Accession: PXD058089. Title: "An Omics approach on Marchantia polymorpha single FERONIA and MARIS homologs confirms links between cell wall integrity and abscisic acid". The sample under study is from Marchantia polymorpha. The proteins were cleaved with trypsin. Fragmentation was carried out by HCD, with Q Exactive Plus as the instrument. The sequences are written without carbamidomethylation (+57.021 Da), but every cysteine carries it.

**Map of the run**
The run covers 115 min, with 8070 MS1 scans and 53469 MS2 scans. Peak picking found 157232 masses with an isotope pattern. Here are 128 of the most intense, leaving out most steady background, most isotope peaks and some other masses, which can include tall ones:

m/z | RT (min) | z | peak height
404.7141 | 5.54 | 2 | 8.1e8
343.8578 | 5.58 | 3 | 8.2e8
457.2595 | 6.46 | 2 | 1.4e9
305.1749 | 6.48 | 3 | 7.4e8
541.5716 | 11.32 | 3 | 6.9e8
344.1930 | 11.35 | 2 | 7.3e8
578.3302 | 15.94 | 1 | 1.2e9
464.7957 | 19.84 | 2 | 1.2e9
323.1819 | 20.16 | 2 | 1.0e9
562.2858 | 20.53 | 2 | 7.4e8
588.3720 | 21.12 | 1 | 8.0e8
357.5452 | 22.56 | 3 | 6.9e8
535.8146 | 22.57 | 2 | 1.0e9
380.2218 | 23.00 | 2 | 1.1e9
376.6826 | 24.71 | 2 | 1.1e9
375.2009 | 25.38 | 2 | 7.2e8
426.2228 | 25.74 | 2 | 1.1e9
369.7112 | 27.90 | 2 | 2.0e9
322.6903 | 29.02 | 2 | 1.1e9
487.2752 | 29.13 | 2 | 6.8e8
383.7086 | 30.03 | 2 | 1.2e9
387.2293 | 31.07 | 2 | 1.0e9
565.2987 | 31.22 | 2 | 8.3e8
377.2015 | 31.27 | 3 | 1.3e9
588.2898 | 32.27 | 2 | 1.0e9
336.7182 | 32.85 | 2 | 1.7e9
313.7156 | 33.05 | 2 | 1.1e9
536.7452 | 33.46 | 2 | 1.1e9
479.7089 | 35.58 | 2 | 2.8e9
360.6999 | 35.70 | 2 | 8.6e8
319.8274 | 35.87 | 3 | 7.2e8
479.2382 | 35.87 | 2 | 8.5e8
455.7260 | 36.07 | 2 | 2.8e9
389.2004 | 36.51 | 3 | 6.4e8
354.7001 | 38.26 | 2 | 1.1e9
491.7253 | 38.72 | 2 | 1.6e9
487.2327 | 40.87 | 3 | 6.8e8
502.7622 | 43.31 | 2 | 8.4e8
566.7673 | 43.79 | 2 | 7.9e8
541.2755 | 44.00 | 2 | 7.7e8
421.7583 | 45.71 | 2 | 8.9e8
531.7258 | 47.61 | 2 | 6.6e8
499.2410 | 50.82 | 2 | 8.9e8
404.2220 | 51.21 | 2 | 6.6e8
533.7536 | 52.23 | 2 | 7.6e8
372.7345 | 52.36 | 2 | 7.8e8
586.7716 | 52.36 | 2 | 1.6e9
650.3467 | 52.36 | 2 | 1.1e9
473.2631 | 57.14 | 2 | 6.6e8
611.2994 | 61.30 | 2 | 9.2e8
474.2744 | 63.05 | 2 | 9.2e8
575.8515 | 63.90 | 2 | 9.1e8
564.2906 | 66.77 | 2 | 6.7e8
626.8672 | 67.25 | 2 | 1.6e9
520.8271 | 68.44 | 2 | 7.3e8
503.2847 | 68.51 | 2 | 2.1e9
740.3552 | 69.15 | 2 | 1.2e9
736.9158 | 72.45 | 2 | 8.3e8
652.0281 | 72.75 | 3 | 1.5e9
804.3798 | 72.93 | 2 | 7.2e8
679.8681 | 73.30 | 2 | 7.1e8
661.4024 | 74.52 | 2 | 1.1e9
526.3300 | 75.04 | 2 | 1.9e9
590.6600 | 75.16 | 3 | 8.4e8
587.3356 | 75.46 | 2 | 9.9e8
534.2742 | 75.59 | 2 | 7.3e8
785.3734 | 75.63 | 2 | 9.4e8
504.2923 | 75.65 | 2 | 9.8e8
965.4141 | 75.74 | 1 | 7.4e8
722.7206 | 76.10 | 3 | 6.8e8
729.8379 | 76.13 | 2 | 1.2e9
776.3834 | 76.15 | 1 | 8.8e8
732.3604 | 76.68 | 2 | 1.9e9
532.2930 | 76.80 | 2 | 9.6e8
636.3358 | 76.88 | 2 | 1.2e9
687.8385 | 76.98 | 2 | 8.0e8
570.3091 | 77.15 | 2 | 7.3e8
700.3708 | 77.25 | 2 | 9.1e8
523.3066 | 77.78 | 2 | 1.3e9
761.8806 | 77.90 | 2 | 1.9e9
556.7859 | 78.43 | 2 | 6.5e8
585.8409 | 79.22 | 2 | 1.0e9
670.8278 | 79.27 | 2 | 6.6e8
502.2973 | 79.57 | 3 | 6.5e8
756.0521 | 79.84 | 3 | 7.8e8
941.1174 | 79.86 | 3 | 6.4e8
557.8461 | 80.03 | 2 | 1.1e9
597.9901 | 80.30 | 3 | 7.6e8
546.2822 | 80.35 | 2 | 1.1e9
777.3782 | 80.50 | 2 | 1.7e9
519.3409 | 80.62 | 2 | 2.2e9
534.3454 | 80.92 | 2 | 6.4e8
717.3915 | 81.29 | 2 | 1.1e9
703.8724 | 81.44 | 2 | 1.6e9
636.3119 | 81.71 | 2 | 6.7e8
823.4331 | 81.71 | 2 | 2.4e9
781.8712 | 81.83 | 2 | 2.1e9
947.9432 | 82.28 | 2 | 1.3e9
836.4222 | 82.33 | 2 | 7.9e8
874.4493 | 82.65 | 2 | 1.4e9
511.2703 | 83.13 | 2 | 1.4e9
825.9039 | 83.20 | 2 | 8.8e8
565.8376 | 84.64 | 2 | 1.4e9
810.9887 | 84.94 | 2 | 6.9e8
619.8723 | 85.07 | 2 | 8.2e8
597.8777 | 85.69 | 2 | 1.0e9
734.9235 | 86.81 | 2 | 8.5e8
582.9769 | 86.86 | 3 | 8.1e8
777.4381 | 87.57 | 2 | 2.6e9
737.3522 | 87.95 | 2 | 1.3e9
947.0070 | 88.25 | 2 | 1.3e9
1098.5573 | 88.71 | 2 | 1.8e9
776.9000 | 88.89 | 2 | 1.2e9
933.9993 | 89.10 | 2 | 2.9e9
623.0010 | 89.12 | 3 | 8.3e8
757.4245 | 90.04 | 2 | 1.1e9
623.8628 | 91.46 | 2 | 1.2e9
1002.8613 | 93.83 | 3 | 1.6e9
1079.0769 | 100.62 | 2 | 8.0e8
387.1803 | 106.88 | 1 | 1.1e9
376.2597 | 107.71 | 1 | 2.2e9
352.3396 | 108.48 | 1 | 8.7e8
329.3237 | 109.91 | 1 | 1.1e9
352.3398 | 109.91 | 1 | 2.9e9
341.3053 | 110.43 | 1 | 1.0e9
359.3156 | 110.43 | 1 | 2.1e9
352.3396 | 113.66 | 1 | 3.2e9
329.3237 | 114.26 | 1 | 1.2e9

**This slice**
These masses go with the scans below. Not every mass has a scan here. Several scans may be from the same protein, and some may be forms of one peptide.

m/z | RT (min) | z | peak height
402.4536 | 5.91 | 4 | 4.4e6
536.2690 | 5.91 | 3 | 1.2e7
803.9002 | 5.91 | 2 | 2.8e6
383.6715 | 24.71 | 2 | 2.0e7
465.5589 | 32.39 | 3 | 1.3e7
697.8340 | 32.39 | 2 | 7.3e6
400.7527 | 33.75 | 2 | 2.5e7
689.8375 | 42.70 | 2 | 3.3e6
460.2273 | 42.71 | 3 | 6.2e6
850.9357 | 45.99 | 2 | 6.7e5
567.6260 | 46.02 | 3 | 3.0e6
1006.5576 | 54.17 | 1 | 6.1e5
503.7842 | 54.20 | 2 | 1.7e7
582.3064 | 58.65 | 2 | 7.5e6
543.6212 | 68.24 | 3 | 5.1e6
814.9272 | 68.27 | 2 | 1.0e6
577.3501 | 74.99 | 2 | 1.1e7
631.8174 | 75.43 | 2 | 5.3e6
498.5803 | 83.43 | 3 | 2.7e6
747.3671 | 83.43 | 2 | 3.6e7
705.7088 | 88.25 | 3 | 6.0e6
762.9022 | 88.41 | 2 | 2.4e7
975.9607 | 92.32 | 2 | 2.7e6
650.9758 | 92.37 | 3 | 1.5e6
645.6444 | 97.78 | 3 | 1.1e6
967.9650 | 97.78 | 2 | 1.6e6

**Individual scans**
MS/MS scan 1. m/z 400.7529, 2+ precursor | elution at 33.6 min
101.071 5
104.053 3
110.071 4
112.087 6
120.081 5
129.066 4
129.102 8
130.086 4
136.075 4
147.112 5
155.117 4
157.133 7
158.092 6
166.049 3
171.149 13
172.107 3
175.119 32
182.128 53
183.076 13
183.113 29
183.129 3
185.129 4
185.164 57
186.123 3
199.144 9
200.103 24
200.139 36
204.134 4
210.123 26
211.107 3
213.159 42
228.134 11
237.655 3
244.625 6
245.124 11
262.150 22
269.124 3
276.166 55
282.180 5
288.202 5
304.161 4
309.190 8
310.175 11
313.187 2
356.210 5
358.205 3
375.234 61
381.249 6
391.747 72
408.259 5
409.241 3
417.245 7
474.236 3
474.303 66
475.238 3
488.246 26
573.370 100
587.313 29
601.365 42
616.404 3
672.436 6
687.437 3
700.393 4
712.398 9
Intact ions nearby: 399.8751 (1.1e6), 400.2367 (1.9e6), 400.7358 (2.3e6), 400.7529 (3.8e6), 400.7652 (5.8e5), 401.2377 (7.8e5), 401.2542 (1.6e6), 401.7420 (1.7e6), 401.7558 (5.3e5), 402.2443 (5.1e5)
Best match: QVVVISR
Confidence: 99%
Fragment assignments: 101.07 a1, 112.09 immonium R-NH3, 158.09 y1-NH3, 171.15 int. VV-CO, 175.12 y1, 185.16 int. VI-CO, 199.14 int. VV, 200.14 a2, 210.12 b2-H2O, 211.11 b2-NH3, 213.16 int. VI, 228.13 b2, 237.66 y4++, 245.12 y2-NH3, 262.15 y2, 309.19 b3-H2O, 310.18 b3-NH3, 358.21 y3-NH3, 375.23 y3, 391.75 p-H2O++, 408.26 b4-H2O, 409.24 b4-NH3, 474.30 y4, 573.37 y5, 672.44 y6

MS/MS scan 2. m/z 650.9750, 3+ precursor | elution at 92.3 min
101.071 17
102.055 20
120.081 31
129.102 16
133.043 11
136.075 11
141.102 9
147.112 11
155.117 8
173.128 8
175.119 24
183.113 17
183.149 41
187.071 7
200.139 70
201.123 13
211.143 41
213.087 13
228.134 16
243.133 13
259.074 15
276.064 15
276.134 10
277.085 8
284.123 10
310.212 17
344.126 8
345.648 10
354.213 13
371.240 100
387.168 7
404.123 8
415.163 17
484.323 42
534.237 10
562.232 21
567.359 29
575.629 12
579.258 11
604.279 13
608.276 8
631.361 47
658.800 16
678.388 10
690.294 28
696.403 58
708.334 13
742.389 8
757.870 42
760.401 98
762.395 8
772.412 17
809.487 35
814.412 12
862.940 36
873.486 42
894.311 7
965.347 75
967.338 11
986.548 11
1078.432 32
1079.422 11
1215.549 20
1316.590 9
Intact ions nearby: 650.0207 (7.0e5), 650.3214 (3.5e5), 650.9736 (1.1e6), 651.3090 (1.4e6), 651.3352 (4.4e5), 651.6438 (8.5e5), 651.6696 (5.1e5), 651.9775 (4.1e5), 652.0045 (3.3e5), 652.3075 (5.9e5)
Best match: APDMFQCDLLEM[Oxidation]LPVR
Confidence: 99%
Fragment assignments: 101.07 immonium Q, 102.06 immonium E, 120.08 immonium F, 133.04 immonium C(cam), 141.10 a2, 175.12 y1, 183.15 int. LP-CO, 211.14 int. LP, 213.09 int. PD, 243.13 int. LE, 259.07 int. EM[Oxidation]-H2O, 276.06 int. CD, 276.13 int. FQ, 277.09 int. EM[Oxidation], 284.12 b3, 310.21 int. LPV, 344.13 int. PDM, 354.21 y3-NH3, 371.24 y3, 387.17 a4, 404.12 int. QCD, 415.16 b4, 484.32 y4, 534.24 a5, 562.23 b5, 567.36 y5-CH4SO, 631.36 y5, 690.29 b6, 696.40 y6-CH4SO, 742.39 y6-H2O, 760.40 y6, 809.49 y7-CH4SO, 873.49 y7, 965.35 b8, 1078.43 b9

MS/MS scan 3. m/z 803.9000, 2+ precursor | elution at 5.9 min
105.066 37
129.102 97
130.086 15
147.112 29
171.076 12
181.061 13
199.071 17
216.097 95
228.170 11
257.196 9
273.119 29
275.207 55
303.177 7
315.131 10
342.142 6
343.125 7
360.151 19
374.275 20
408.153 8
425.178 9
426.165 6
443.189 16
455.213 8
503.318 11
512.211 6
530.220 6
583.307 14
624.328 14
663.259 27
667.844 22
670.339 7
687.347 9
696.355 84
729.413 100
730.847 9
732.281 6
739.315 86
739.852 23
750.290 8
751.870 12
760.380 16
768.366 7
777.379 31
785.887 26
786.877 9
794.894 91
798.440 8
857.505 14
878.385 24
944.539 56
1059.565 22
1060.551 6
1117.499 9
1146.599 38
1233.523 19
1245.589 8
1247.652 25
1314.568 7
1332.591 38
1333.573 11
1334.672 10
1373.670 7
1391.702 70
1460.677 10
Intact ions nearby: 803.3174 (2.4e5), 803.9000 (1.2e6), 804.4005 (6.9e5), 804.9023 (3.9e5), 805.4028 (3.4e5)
Best match: SQGSTSDSKPEEVKK
Confidence: 99%
Fragment assignments: 129.10 y1-H2O, 130.09 y1-NH3, 147.11 y1, 199.07 b2-NH3, 216.10 b2, 228.17 int. VK, 257.20 y2-H2O, 273.12 b3, 275.21 y2, 342.14 b4-H2O, 343.13 b4-NH3, 360.15 b4, 374.28 y3, 443.19 b5-H2O, 455.21 int. PEEV, 503.32 y4, 530.22 b6-H2O, 583.31 int. PEEVK, 624.33 y11++, 663.26 b7, 667.84 y12++, 687.35 y13-H2O++, 696.36 y13++, 729.41 y6, 730.85 b14++, 732.28 b8-H2O, 750.29 b8, 751.87 y14-NH3++, 760.38 y14++, 794.89 p-H2O++, 857.51 y7, 878.39 b9, 944.54 y8, 1059.57 y9, 1146.60 y10, 1233.52 b12, 1247.65 y11, 1314.57 b13-H2O, 1332.59 b13, 1334.67 y12, 1391.70 y13, 1460.68 b14

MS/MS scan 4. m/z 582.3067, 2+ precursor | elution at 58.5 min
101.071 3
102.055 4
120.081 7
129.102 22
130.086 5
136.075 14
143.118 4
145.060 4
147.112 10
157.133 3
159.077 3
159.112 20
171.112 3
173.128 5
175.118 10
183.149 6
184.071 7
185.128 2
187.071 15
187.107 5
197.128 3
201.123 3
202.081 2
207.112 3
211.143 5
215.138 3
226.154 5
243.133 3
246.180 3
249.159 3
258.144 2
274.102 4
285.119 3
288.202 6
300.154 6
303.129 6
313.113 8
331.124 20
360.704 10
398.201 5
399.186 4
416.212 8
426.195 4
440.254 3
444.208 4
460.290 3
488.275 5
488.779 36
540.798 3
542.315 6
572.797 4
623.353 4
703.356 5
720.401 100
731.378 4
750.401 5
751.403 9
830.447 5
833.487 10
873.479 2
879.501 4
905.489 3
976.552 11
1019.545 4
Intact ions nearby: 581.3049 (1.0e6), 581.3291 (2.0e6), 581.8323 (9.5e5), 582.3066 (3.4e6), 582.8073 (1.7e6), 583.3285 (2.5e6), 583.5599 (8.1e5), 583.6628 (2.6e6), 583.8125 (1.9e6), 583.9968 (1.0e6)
Best match: GSGEIPYSVVR
Confidence: 99%
Fragment assignments: 102.06 immonium E, 136.08 immonium Y, 145.06 b2, 159.08 int. GE-CO, 159.11 int. SV-CO, 175.12 y1, 183.15 int. IP-CO, 184.07 b3-H2O, 187.07 int. GE, 187.11 int. SV, 202.08 b3, 211.14 int. IP, 215.14 int. EI-CO, 243.13 int. EI, 274.10 int. SGE, 300.15 int. GEI, 303.13 a4, 313.11 b4-H2O, 331.12 b4, 360.70 y6++, 416.21 a5, 426.20 b5-H2O, 444.21 b5, 460.29 y4, 623.35 y5, 720.40 y6, 833.49 y7, 1019.55 y9

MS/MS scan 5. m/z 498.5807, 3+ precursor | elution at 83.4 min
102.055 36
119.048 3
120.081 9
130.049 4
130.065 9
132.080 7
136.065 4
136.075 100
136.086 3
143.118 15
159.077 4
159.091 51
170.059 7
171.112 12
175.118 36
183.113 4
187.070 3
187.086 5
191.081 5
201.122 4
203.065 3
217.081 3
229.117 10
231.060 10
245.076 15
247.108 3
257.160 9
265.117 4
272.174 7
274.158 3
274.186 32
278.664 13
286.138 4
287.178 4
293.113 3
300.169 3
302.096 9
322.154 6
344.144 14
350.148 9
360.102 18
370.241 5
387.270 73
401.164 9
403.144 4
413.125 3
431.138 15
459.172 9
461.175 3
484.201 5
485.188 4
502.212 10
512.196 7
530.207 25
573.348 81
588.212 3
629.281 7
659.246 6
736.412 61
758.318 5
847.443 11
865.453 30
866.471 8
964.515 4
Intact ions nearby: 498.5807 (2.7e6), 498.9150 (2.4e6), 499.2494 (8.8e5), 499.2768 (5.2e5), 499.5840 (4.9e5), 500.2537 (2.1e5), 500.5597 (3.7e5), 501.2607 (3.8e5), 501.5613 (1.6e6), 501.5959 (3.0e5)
Best match: VADDEVEYWIVR
Confidence: 99%
Fragment assignments: 102.06 immonium E, 136.08 immonium Y, 143.12 a2, 159.08 int. AD-CO, 159.09 immonium W, 171.11 b2, 175.12 y1, 187.07 int. AD, 201.12 int. EV-CO, 203.07 int. DD-CO, 217.08 int. DE-CO, 229.12 int. EV, 231.06 int. DD, 245.08 int. DE, 257.16 y2-NH3, 265.12 int. EY-CO, 272.17 int. WI-CO, 274.19 y2, 278.66 y4-NH3++, 286.14 b3, 287.18 y4++, 293.11 int. EY, 300.17 int. WI, 302.10 int. ADD, 322.15 int. YW-CO, 344.14 int. DEV, 350.15 int. YW, 360.10 int. DDE, 370.24 y3-NH3, 387.27 y3, 401.16 b4, 431.14 int. ADDE, 459.17 int. DDEV, 502.21 a5, 512.20 b5-H2O, 530.21 b5, 573.35 y4, 629.28 b6, 736.41 y5, 758.32 b7, 847.44 y6-H2O, 865.45 y6, 964.52 y7

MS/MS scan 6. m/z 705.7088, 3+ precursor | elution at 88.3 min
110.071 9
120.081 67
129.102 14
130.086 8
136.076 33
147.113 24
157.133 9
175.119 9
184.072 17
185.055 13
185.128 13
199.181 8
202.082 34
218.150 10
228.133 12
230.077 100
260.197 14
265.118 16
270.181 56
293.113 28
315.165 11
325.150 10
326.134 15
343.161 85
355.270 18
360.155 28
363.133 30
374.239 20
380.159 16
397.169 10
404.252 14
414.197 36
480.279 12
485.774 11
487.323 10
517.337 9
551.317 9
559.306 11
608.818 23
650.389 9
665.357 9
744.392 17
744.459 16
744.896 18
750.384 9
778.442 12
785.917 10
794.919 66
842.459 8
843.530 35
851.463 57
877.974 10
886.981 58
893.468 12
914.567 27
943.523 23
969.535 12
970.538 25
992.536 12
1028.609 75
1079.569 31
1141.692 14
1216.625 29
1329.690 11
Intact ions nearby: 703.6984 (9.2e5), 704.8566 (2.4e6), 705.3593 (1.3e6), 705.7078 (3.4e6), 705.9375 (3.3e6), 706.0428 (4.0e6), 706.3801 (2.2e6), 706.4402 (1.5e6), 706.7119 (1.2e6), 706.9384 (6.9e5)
Best match: NDLAITGTLHSVDQYLNIK
Confidence: 99%
Fragment assignments: 110.07 immonium H, 129.10 y1-H2O, 130.09 y1-NH3, 136.08 immonium Y, 147.11 y1, 157.13 int. LA-CO, 185.13 int. LA, 202.08 a2, 228.13 int. LN, 230.08 b2, 260.20 y2, 315.17 a3, 325.15 b3-H2O, 326.13 b3-NH3, 343.16 b3, 374.24 y3, 397.17 b4-NH3, 414.20 b4, 487.32 y4, 608.82 y10++, 650.39 y5, 665.36 y11++, 744.39 y13++, 744.90 y13++ M+1, 778.44 y6, 785.92 y14-H2O++, 794.92 y14++, 842.46 y15-H2O++, 851.46 y15++, 877.97 y16-H2O++, 886.98 y16++, 893.47 y7, 943.52 y17++, 992.54 y8, 1079.57 y9, 1216.63 y10

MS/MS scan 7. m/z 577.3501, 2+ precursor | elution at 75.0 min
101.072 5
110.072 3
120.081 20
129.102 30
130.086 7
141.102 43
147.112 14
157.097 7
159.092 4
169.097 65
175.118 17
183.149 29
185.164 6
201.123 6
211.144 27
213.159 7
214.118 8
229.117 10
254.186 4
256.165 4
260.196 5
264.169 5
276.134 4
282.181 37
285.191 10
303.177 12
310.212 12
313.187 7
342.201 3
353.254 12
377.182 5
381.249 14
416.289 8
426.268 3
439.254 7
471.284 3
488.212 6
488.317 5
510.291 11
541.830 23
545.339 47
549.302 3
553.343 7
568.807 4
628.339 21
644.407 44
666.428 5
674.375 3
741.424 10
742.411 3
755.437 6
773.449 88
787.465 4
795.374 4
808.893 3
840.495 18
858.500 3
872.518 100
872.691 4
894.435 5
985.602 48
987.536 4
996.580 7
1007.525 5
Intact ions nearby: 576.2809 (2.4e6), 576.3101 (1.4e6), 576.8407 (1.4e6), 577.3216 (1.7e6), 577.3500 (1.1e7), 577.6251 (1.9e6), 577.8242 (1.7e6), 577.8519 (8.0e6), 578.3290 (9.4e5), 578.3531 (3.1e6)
Best match: APIVEVGTVLR
Confidence: 99%
Fragment assignments: 129.10 int. VG-CO, 141.10 a2, 157.10 int. VG, 169.10 b2, 175.12 y1, 183.15 int. PI-CO, 185.16 int. IV-CO, 201.12 int. TV, 211.14 int. PI, 213.16 int. IV, 229.12 int. VE, 254.19 a3, 264.17 b3-H2O, 282.18 b3, 310.21 int. PIV, 342.20 int. IVE, 353.25 a4, 381.25 b4, 439.25 int. PIVE, 488.32 y4, 510.29 b5, 541.83 y10++, 545.34 y5, 644.41 y6, 755.44 y7-H2O, 773.45 y7, 872.52 y8, 985.60 y9

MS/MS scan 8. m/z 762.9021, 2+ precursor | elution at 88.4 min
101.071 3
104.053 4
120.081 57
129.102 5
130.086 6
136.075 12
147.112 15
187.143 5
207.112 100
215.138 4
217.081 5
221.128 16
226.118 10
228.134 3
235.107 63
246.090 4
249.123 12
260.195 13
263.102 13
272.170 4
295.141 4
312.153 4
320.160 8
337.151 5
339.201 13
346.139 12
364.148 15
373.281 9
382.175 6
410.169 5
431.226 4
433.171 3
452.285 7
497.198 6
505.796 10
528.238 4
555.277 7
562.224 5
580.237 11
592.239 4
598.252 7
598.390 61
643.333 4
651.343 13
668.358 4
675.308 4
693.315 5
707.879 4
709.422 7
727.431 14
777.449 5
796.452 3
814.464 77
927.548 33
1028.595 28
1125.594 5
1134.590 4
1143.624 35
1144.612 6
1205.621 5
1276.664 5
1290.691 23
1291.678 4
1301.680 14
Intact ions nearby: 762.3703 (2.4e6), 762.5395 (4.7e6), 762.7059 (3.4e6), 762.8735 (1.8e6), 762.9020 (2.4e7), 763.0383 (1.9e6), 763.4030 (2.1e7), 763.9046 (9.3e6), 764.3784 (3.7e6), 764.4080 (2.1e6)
Best match: SFFDTLSEPQILK
Confidence: 99%
Fragment assignments: 101.07 immonium Q, 120.08 immonium F, 129.10 y1-H2O, 130.09 y1-NH3, 147.11 y1, 187.14 int. TL-CO, 207.11 a2, 215.14 int. TL, 217.08 int. DT, 226.12 int. PQ, 235.11 b2, 260.20 y2, 263.10 int. FD, 295.14 int. FF, 339.20 int. PQI, 346.14 int. FDT-H2O, 364.15 int. FDT, 373.28 y3, 382.18 b3, 410.17 int. FFD, 452.29 int. PQIL, 497.20 b4, 505.80 y9-H2O++, 580.24 b5-H2O, 598.25 b5, 598.39 y5, 709.42 y6-H2O, 727.43 y6, 796.45 y7-H2O, 814.46 y7, 927.55 y8, 1028.60 y9, 1143.62 y10, 1290.69 y11

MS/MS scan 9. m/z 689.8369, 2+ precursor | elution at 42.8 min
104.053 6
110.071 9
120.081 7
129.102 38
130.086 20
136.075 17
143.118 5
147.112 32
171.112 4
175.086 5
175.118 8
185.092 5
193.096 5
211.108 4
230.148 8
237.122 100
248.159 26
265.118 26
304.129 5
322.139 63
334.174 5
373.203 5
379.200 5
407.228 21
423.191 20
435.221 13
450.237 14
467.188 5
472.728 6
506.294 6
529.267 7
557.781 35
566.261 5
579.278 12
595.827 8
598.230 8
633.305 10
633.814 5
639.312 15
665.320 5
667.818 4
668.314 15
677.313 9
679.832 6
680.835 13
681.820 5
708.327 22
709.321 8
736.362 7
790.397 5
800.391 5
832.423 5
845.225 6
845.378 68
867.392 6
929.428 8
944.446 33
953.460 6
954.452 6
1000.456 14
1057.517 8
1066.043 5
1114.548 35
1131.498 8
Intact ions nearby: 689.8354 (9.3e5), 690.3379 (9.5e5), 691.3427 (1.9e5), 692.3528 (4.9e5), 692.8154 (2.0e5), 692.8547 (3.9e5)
Best match: TYGLVHEEAMTK
Confidence: 99%
Fragment assignments: 104.05 immonium M, 110.07 immonium H, 129.10 y1-H2O, 130.09 y1-NH3, 136.08 immonium Y, 143.12 int. GL-CO, 147.11 y1, 171.11 int. GL, 230.15 y2-H2O, 237.12 a2, 248.16 y2, 265.12 b2, 304.13 b3-H2O, 322.14 b3, 334.17 int. YGL, 379.20 y3, 407.23 a4, 423.19 y7++, 435.22 b4, 450.24 y4, 467.19 int. HEEA, 472.73 y8++, 529.27 y9++, 557.78 y10++, 566.26 b10++, 579.28 y5, 639.31 y11++, 680.84 p-H2O++, 708.33 y6, 800.39 b7, 845.38 y7, 929.43 b8, 944.45 y8, 1000.46 b9, 1057.52 y9, 1114.55 y10, 1131.50 b10

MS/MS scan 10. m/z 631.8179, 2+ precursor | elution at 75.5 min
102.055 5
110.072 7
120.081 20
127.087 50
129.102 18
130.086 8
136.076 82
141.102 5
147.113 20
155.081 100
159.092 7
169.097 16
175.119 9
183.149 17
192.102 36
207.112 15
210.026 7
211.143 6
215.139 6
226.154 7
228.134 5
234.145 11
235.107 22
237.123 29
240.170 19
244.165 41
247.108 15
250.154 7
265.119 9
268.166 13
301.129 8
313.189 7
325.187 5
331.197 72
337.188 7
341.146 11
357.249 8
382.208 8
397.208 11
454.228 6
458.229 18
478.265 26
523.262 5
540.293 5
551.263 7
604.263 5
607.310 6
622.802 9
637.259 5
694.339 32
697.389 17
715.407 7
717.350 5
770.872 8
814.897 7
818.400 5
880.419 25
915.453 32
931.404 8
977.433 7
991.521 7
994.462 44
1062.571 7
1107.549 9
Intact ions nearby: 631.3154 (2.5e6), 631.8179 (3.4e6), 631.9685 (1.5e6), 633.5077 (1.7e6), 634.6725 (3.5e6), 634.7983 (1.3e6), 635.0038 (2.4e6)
Best match: GPINWSEFPSK at M+1
Confidence: 90%
Fragment assignments: 102.06 immonium E, 120.08 immonium F, 127.09 a2, 129.10 y1-H2O, 130.09 y1-NH3, 147.11 y1, 155.08 b2, 159.09 immonium W, 183.15 int. PI-CO, 211.14 int. PI, 228.13 int. IN, 234.15 y2, 240.17 a3, 250.15 b3-H2O, 268.17 b3, 301.13 int. NW, 313.19 y3-H2O, 325.19 int. PIN, 331.20 y3, 382.21 b4, 478.27 y4, 551.26 b5-NH3, 607.31 y5, 622.80 p-NH3++, 694.34 y6, 880.42 y7, 977.43 y8-NH3, 994.46 y8, 1107.55 y9

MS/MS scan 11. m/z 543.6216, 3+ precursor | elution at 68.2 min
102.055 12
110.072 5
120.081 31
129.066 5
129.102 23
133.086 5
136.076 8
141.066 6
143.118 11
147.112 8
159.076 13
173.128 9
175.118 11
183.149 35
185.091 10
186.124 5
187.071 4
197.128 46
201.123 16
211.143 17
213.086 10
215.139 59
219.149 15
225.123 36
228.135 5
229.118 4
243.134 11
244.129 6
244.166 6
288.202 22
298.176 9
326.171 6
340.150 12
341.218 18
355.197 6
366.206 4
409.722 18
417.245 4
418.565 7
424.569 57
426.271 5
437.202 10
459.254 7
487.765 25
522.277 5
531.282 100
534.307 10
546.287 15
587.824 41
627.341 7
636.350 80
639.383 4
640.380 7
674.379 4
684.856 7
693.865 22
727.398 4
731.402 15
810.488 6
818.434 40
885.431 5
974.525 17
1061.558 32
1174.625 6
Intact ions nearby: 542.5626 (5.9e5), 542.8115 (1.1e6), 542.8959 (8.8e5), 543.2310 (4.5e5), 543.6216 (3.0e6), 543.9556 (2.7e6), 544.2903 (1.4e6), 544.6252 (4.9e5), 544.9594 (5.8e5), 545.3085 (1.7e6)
Best match: ELDPLSGVSGKEELR
Confidence: 99%
Fragment assignments: 102.06 a1, 173.13 int. LS-CO, 175.12 y1, 183.15 int. PL-CO, 185.09 int. DP-CO, 186.12 int. GK, 201.12 int. LS, 211.14 int. PL, 213.09 int. DP, 215.14 a2, 225.12 b2-H2O, 229.12 int. LD, 243.13 b2, 244.13 int. SGV, 288.20 y2, 298.18 int. PLS, 326.17 int. LDP, 340.15 b3-H2O, 355.20 int. PLSG, 366.21 y6++, 409.72 y7++, 417.25 y3, 424.57 y12+++, 437.20 b4-H2O, 459.25 y8++, 487.77 y9++, 522.28 y10-H2O++, 531.28 y10++, 546.29 y4, 587.82 y11++, 627.34 y12-H2O++, 636.35 y12++, 674.38 y5, 684.86 y13-H2O++, 693.87 y13++, 731.40 y6, 818.43 y7, 974.53 y9, 1061.56 y10

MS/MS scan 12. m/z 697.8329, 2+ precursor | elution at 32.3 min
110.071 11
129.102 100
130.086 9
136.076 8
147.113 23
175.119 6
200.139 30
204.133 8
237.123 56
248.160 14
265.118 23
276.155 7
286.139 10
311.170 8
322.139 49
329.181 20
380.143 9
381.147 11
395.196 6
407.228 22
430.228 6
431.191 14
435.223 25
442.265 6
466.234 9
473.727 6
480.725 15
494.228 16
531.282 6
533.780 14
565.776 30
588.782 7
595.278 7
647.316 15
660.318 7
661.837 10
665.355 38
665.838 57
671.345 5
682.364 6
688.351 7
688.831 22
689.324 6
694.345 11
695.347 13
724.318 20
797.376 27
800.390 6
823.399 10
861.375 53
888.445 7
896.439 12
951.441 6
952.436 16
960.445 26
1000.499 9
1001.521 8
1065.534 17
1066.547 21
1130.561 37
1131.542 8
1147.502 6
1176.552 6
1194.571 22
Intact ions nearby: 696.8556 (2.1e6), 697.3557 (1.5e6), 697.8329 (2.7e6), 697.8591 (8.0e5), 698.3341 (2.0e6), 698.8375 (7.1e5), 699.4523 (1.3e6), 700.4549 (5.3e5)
Compared with scan 9, this peptide measures about 15.99 Da heavier. Recurring here: that scan's b2, b3, b4, b7, y1 and y2. Moved by the same mass: that scan's b10 to 1147.50, y3 to 395.20, y4 to 466.23, y5 to 595.28, y6 to 724.32.
Best match: TYGLVHEEAM[Oxidation]TK
Confidence: 99%
Fragment assignments: 110.07 immonium H, 129.10 y1-H2O, 130.09 y1-NH3, 136.08 immonium Y, 147.11 y1, 237.12 a2, 248.16 y2, 265.12 b2, 322.14 b3, 395.20 y3, 407.23 a4, 431.19 y7++, 435.22 b4, 466.23 y4, 480.73 y8++, 533.78 y10-CH4SO++, 565.78 y10++, 595.28 y5, 647.32 y11++, 660.32 y6-CH4SO, 665.84 p-CH4SO++, 671.35 b6, 688.83 p-H2O++, 689.32 p-NH3++, 724.32 y6, 797.38 y7-CH4SO, 800.39 b7, 861.38 y7, 896.44 y8-CH4SO, 960.45 y8, 1066.55 y10-CH4SO, 1130.56 y10, 1147.50 b10
Likely co-fragmented peptide: AKELEQSLAM[Oxidation]EK [z=2] - 200.14 b2, 276.16 y2, 329.18 b3, 442.27 b4, 494.23 y4, 694.35 y6, 951.44 y8

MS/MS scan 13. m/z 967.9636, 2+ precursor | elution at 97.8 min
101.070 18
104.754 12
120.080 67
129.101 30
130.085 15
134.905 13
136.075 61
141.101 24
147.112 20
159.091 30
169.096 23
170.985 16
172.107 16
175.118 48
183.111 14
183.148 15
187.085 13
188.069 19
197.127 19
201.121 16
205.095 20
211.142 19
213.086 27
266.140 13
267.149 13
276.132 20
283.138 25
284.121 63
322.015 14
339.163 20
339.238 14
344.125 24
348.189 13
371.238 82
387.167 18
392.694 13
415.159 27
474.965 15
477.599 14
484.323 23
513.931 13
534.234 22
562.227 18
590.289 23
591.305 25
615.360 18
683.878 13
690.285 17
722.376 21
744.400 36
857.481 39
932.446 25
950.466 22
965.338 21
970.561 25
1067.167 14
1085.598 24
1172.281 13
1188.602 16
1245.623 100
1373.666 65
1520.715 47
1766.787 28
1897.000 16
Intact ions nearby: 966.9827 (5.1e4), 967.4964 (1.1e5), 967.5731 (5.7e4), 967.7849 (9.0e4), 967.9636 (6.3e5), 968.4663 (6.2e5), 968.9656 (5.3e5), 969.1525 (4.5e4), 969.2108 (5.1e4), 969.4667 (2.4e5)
Compared with scan 2, the neutral mass is about 15.99 Da lighter. The peaks in common include scan 2's b3, b4, b5, b6, b8, y1, y3 and y4. Moved by the same mass: scan 2's y5 to 615.36, y6 to 744.40, y7 to 857.48.
Best match: APDMFQCDLLEMLPVR
Confidence: 99%
Fragment assignments: 101.07 immonium Q, 120.08 immonium F, 141.10 a2, 169.10 b2, 175.12 y1, 183.15 int. LP-CO, 197.13 int. PV, 211.14 int. LP, 213.09 int. PD, 276.13 int. FQ, 284.12 b3, 344.13 int. PDM, 371.24 y3, 387.17 a4, 415.16 b4, 484.32 y4, 534.23 a5, 562.23 b5, 615.36 y5, 690.29 b6, 744.40 y6, 857.48 y7, 932.45 y15++, 965.34 b8, 970.56 y8, 1085.60 y9, 1245.62 y10, 1373.67 y11, 1766.79 y14

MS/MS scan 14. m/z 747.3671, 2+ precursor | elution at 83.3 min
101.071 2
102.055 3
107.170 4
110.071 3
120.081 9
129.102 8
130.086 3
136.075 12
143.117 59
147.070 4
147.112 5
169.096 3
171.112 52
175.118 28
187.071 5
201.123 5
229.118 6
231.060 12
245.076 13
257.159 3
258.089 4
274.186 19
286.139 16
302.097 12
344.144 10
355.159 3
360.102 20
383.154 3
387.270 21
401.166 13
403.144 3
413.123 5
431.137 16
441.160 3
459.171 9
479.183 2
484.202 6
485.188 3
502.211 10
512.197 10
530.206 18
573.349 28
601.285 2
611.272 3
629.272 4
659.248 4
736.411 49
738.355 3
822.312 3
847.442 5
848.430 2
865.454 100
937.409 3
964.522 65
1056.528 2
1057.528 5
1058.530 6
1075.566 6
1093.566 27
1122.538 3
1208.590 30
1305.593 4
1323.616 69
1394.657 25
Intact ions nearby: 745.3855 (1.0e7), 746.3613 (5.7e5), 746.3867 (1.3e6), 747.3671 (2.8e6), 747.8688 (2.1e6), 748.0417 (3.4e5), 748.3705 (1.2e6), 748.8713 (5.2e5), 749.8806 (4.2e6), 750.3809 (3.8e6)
The same neutral mass as scan 5, in a different charge state and at about the same time. Recurring here: scan 5's b6, y1, y2, y3, y4, y5, y6 and y7.
Best match: VADDEVEYWIVR
Confidence: 99%
Fragment assignments: 102.06 immonium E, 136.08 immonium Y, 143.12 a2, 171.11 b2, 175.12 y1, 187.07 int. AD, 201.12 int. EV-CO, 229.12 int. EV, 231.06 int. DD, 245.08 int. DE, 257.16 y2-NH3, 274.19 y2, 286.14 b3, 302.10 int. ADD, 344.14 int. DEV, 360.10 int. DDE, 383.15 b4-H2O, 387.27 y3, 401.17 b4, 431.14 int. ADDE, 459.17 int. DDEV, 502.21 a5, 512.20 b5-H2O, 530.21 b5, 573.35 y4, 601.29 a6, 629.27 b6, 736.41 y5, 738.36 p-H2O++, 847.44 y6-H2O, 848.43 y6-NH3, 865.45 y6, 964.52 y7, 1093.57 y8, 1208.59 y9, 1323.62 y10, 1394.66 y11

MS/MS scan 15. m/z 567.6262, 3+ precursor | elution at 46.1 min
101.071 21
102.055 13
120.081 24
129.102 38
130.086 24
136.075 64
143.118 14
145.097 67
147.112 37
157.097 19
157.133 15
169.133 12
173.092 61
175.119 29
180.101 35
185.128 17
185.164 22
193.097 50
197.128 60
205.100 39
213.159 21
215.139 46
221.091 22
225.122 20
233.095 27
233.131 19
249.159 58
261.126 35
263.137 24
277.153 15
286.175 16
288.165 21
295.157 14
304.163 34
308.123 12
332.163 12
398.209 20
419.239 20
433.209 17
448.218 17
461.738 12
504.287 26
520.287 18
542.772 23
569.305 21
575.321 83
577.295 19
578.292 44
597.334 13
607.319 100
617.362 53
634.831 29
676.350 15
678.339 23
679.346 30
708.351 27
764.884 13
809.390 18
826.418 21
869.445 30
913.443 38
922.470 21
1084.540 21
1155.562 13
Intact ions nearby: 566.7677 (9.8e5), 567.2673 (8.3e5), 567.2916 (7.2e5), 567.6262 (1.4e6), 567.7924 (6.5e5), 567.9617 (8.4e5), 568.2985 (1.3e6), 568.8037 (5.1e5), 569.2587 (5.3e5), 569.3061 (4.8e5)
Best match: TALM[Oxidation]LASQSGQHDVVK
Confidence: 99%
Fragment assignments: 101.07 immonium Q, 129.10 y1-H2O, 130.09 y1-NH3, 145.10 a2, 147.11 y1, 173.09 b2, 286.18 b3, 332.16 int. ALM[Oxidation], 433.21 b4, 542.77 y10++, 578.29 y11++, 597.33 y5, 634.83 y12++, 676.35 y13-CH4SO++, 708.35 y13++, 764.88 y14++, 869.45 y8, 1084.54 y10, 1155.56 y11

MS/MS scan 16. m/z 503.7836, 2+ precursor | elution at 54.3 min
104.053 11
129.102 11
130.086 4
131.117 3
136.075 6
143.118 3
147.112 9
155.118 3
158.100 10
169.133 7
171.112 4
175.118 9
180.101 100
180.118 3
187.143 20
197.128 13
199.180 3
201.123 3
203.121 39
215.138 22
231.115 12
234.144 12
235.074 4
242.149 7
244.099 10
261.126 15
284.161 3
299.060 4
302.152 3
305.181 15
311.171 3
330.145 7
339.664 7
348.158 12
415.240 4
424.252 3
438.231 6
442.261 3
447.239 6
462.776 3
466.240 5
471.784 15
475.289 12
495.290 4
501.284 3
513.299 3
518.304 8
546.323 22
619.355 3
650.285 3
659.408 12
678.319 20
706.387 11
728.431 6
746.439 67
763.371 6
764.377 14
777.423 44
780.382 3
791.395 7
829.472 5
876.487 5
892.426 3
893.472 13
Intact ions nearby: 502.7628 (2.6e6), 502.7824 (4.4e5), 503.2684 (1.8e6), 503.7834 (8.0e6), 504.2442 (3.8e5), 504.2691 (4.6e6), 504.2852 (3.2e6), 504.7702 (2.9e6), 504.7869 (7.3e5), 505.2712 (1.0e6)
Best match: LM[Oxidation]SLAGLASK
Confidence: 99%
Fragment assignments: 104.05 immonium M, 129.10 y1-H2O, 130.09 y1-NH3, 147.11 y1, 197.13 b2-CH4SO, 234.14 y2, 242.15 int. LAG, 261.13 b2, 284.16 b3-CH4SO, 305.18 y3, 330.15 b3-H2O, 348.16 b3, 415.24 y9-CH4SO++, 438.23 y9-H2O++, 447.24 y9++, 471.78 p-CH4SO++, 475.29 y5, 546.32 y6, 659.41 y7, 728.43 y8-H2O, 746.44 y8, 829.47 y9-CH4SO, 893.47 y9

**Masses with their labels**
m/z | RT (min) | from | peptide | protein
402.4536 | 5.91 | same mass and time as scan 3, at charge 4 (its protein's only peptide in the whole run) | SQGSTSDSKPEEVKK | Translation machinery-associated protein 22 (A0A176W702) (rests on one peptide)
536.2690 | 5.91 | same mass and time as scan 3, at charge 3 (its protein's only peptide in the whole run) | SQGSTSDSKPEEVKK | Translation machinery-associated protein 22 (A0A176W702) (rests on one peptide)
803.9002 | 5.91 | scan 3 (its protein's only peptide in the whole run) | SQGSTSDSKPEEVKK | Translation machinery-associated protein 22 (A0A176W702) (rests on one peptide)
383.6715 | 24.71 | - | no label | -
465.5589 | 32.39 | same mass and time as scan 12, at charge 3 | TYGLVHEEAM[Oxidation]TK | Eukaryotic translation initiation factor 3 subunit M (A0A176WJM5)
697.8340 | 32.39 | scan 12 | TYGLVHEEAM[Oxidation]TK | Eukaryotic translation initiation factor 3 subunit M (A0A176WJM5)
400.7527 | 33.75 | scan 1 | QVVVISR | Eukaryotic translation initiation factor 3 subunit M (A0A176WJM5)
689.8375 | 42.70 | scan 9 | TYGLVHEEAMTK | Eukaryotic translation initiation factor 3 subunit M (A0A176WJM5)
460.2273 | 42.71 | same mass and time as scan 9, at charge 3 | TYGLVHEEAMTK | Eukaryotic translation initiation factor 3 subunit M (A0A176WJM5)
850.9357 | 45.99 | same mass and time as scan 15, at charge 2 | TALM[Oxidation]LASQSGQHDVVK | PGG domain-containing protein (A0A2R6X543)
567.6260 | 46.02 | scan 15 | TALM[Oxidation]LASQSGQHDVVK | PGG domain-containing protein (A0A2R6X543)
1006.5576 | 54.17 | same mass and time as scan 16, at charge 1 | LM[Oxidation]SLAGLASK | Eukaryotic translation initiation factor 3 subunit M (A0A176WJM5)
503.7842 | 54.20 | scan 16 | LM[Oxidation]SLAGLASK | Eukaryotic translation initiation factor 3 subunit M (A0A176WJM5)
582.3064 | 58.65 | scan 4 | GSGEIPYSVVR | Eukaryotic translation initiation factor 3 subunit M (A0A176WJM5)
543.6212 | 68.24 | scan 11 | ELDPLSGVSGKEELR | PGG domain-containing protein (A0A2R6X543)
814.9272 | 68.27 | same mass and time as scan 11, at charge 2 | ELDPLSGVSGKEELR | PGG domain-containing protein (A0A2R6X543)
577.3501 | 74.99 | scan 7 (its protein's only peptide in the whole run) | APIVEVGTVLR | S1 motif domain-containing protein (A0A176VXB8) (rests on one peptide)
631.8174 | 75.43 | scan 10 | GPINWSEFPSK at M+1 | Alpha-1,4 glucan phosphorylase (A0A176W7D3)
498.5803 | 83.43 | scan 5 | VADDEVEYWIVR | Eukaryotic translation initiation factor 3 subunit M (A0A176WJM5)
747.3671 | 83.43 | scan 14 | VADDEVEYWIVR | Eukaryotic translation initiation factor 3 subunit M (A0A176WJM5)
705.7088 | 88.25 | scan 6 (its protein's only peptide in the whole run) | NDLAITGTLHSVDQYLNIK | Sm-like protein LSM2 (A0AAF6AU51) (rests on one peptide)
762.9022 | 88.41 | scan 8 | SFFDTLSEPQILK | Uncharacterized protein (A0A176W9T6)
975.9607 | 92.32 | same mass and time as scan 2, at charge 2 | APDMFQCDLLEM[Oxidation]LPVR | Eukaryotic translation initiation factor 3 subunit M (A0A176WJM5)
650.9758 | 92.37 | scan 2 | APDMFQCDLLEM[Oxidation]LPVR | Eukaryotic translation initiation factor 3 subunit M (A0A176WJM5)
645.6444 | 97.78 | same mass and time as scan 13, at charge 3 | APDMFQCDLLEMLPVR | Eukaryotic translation initiation factor 3 subunit M (A0A176WJM5)
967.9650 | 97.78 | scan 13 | APDMFQCDLLEMLPVR | Eukaryotic translation initiation factor 3 subunit M (A0A176WJM5)

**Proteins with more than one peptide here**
- Scans 1, 2, 4, 5, 9, 12, 13, 14 and 16: 6 peptides of Eukaryotic translation initiation factor 3 subunit M (AXG93_4123s1330, A0A176WJM5). These scans cover residues 287-302, 341-352, 355-375, 380-391 and 407-413 of its 464 residues.
- Scans 11 and 15: 2 peptides of PGG domain-containing protein (MARPO_0035s0001, A0A2R6X543). These scans cover residues 7-21 and 1076-1091 of its 3018 residues.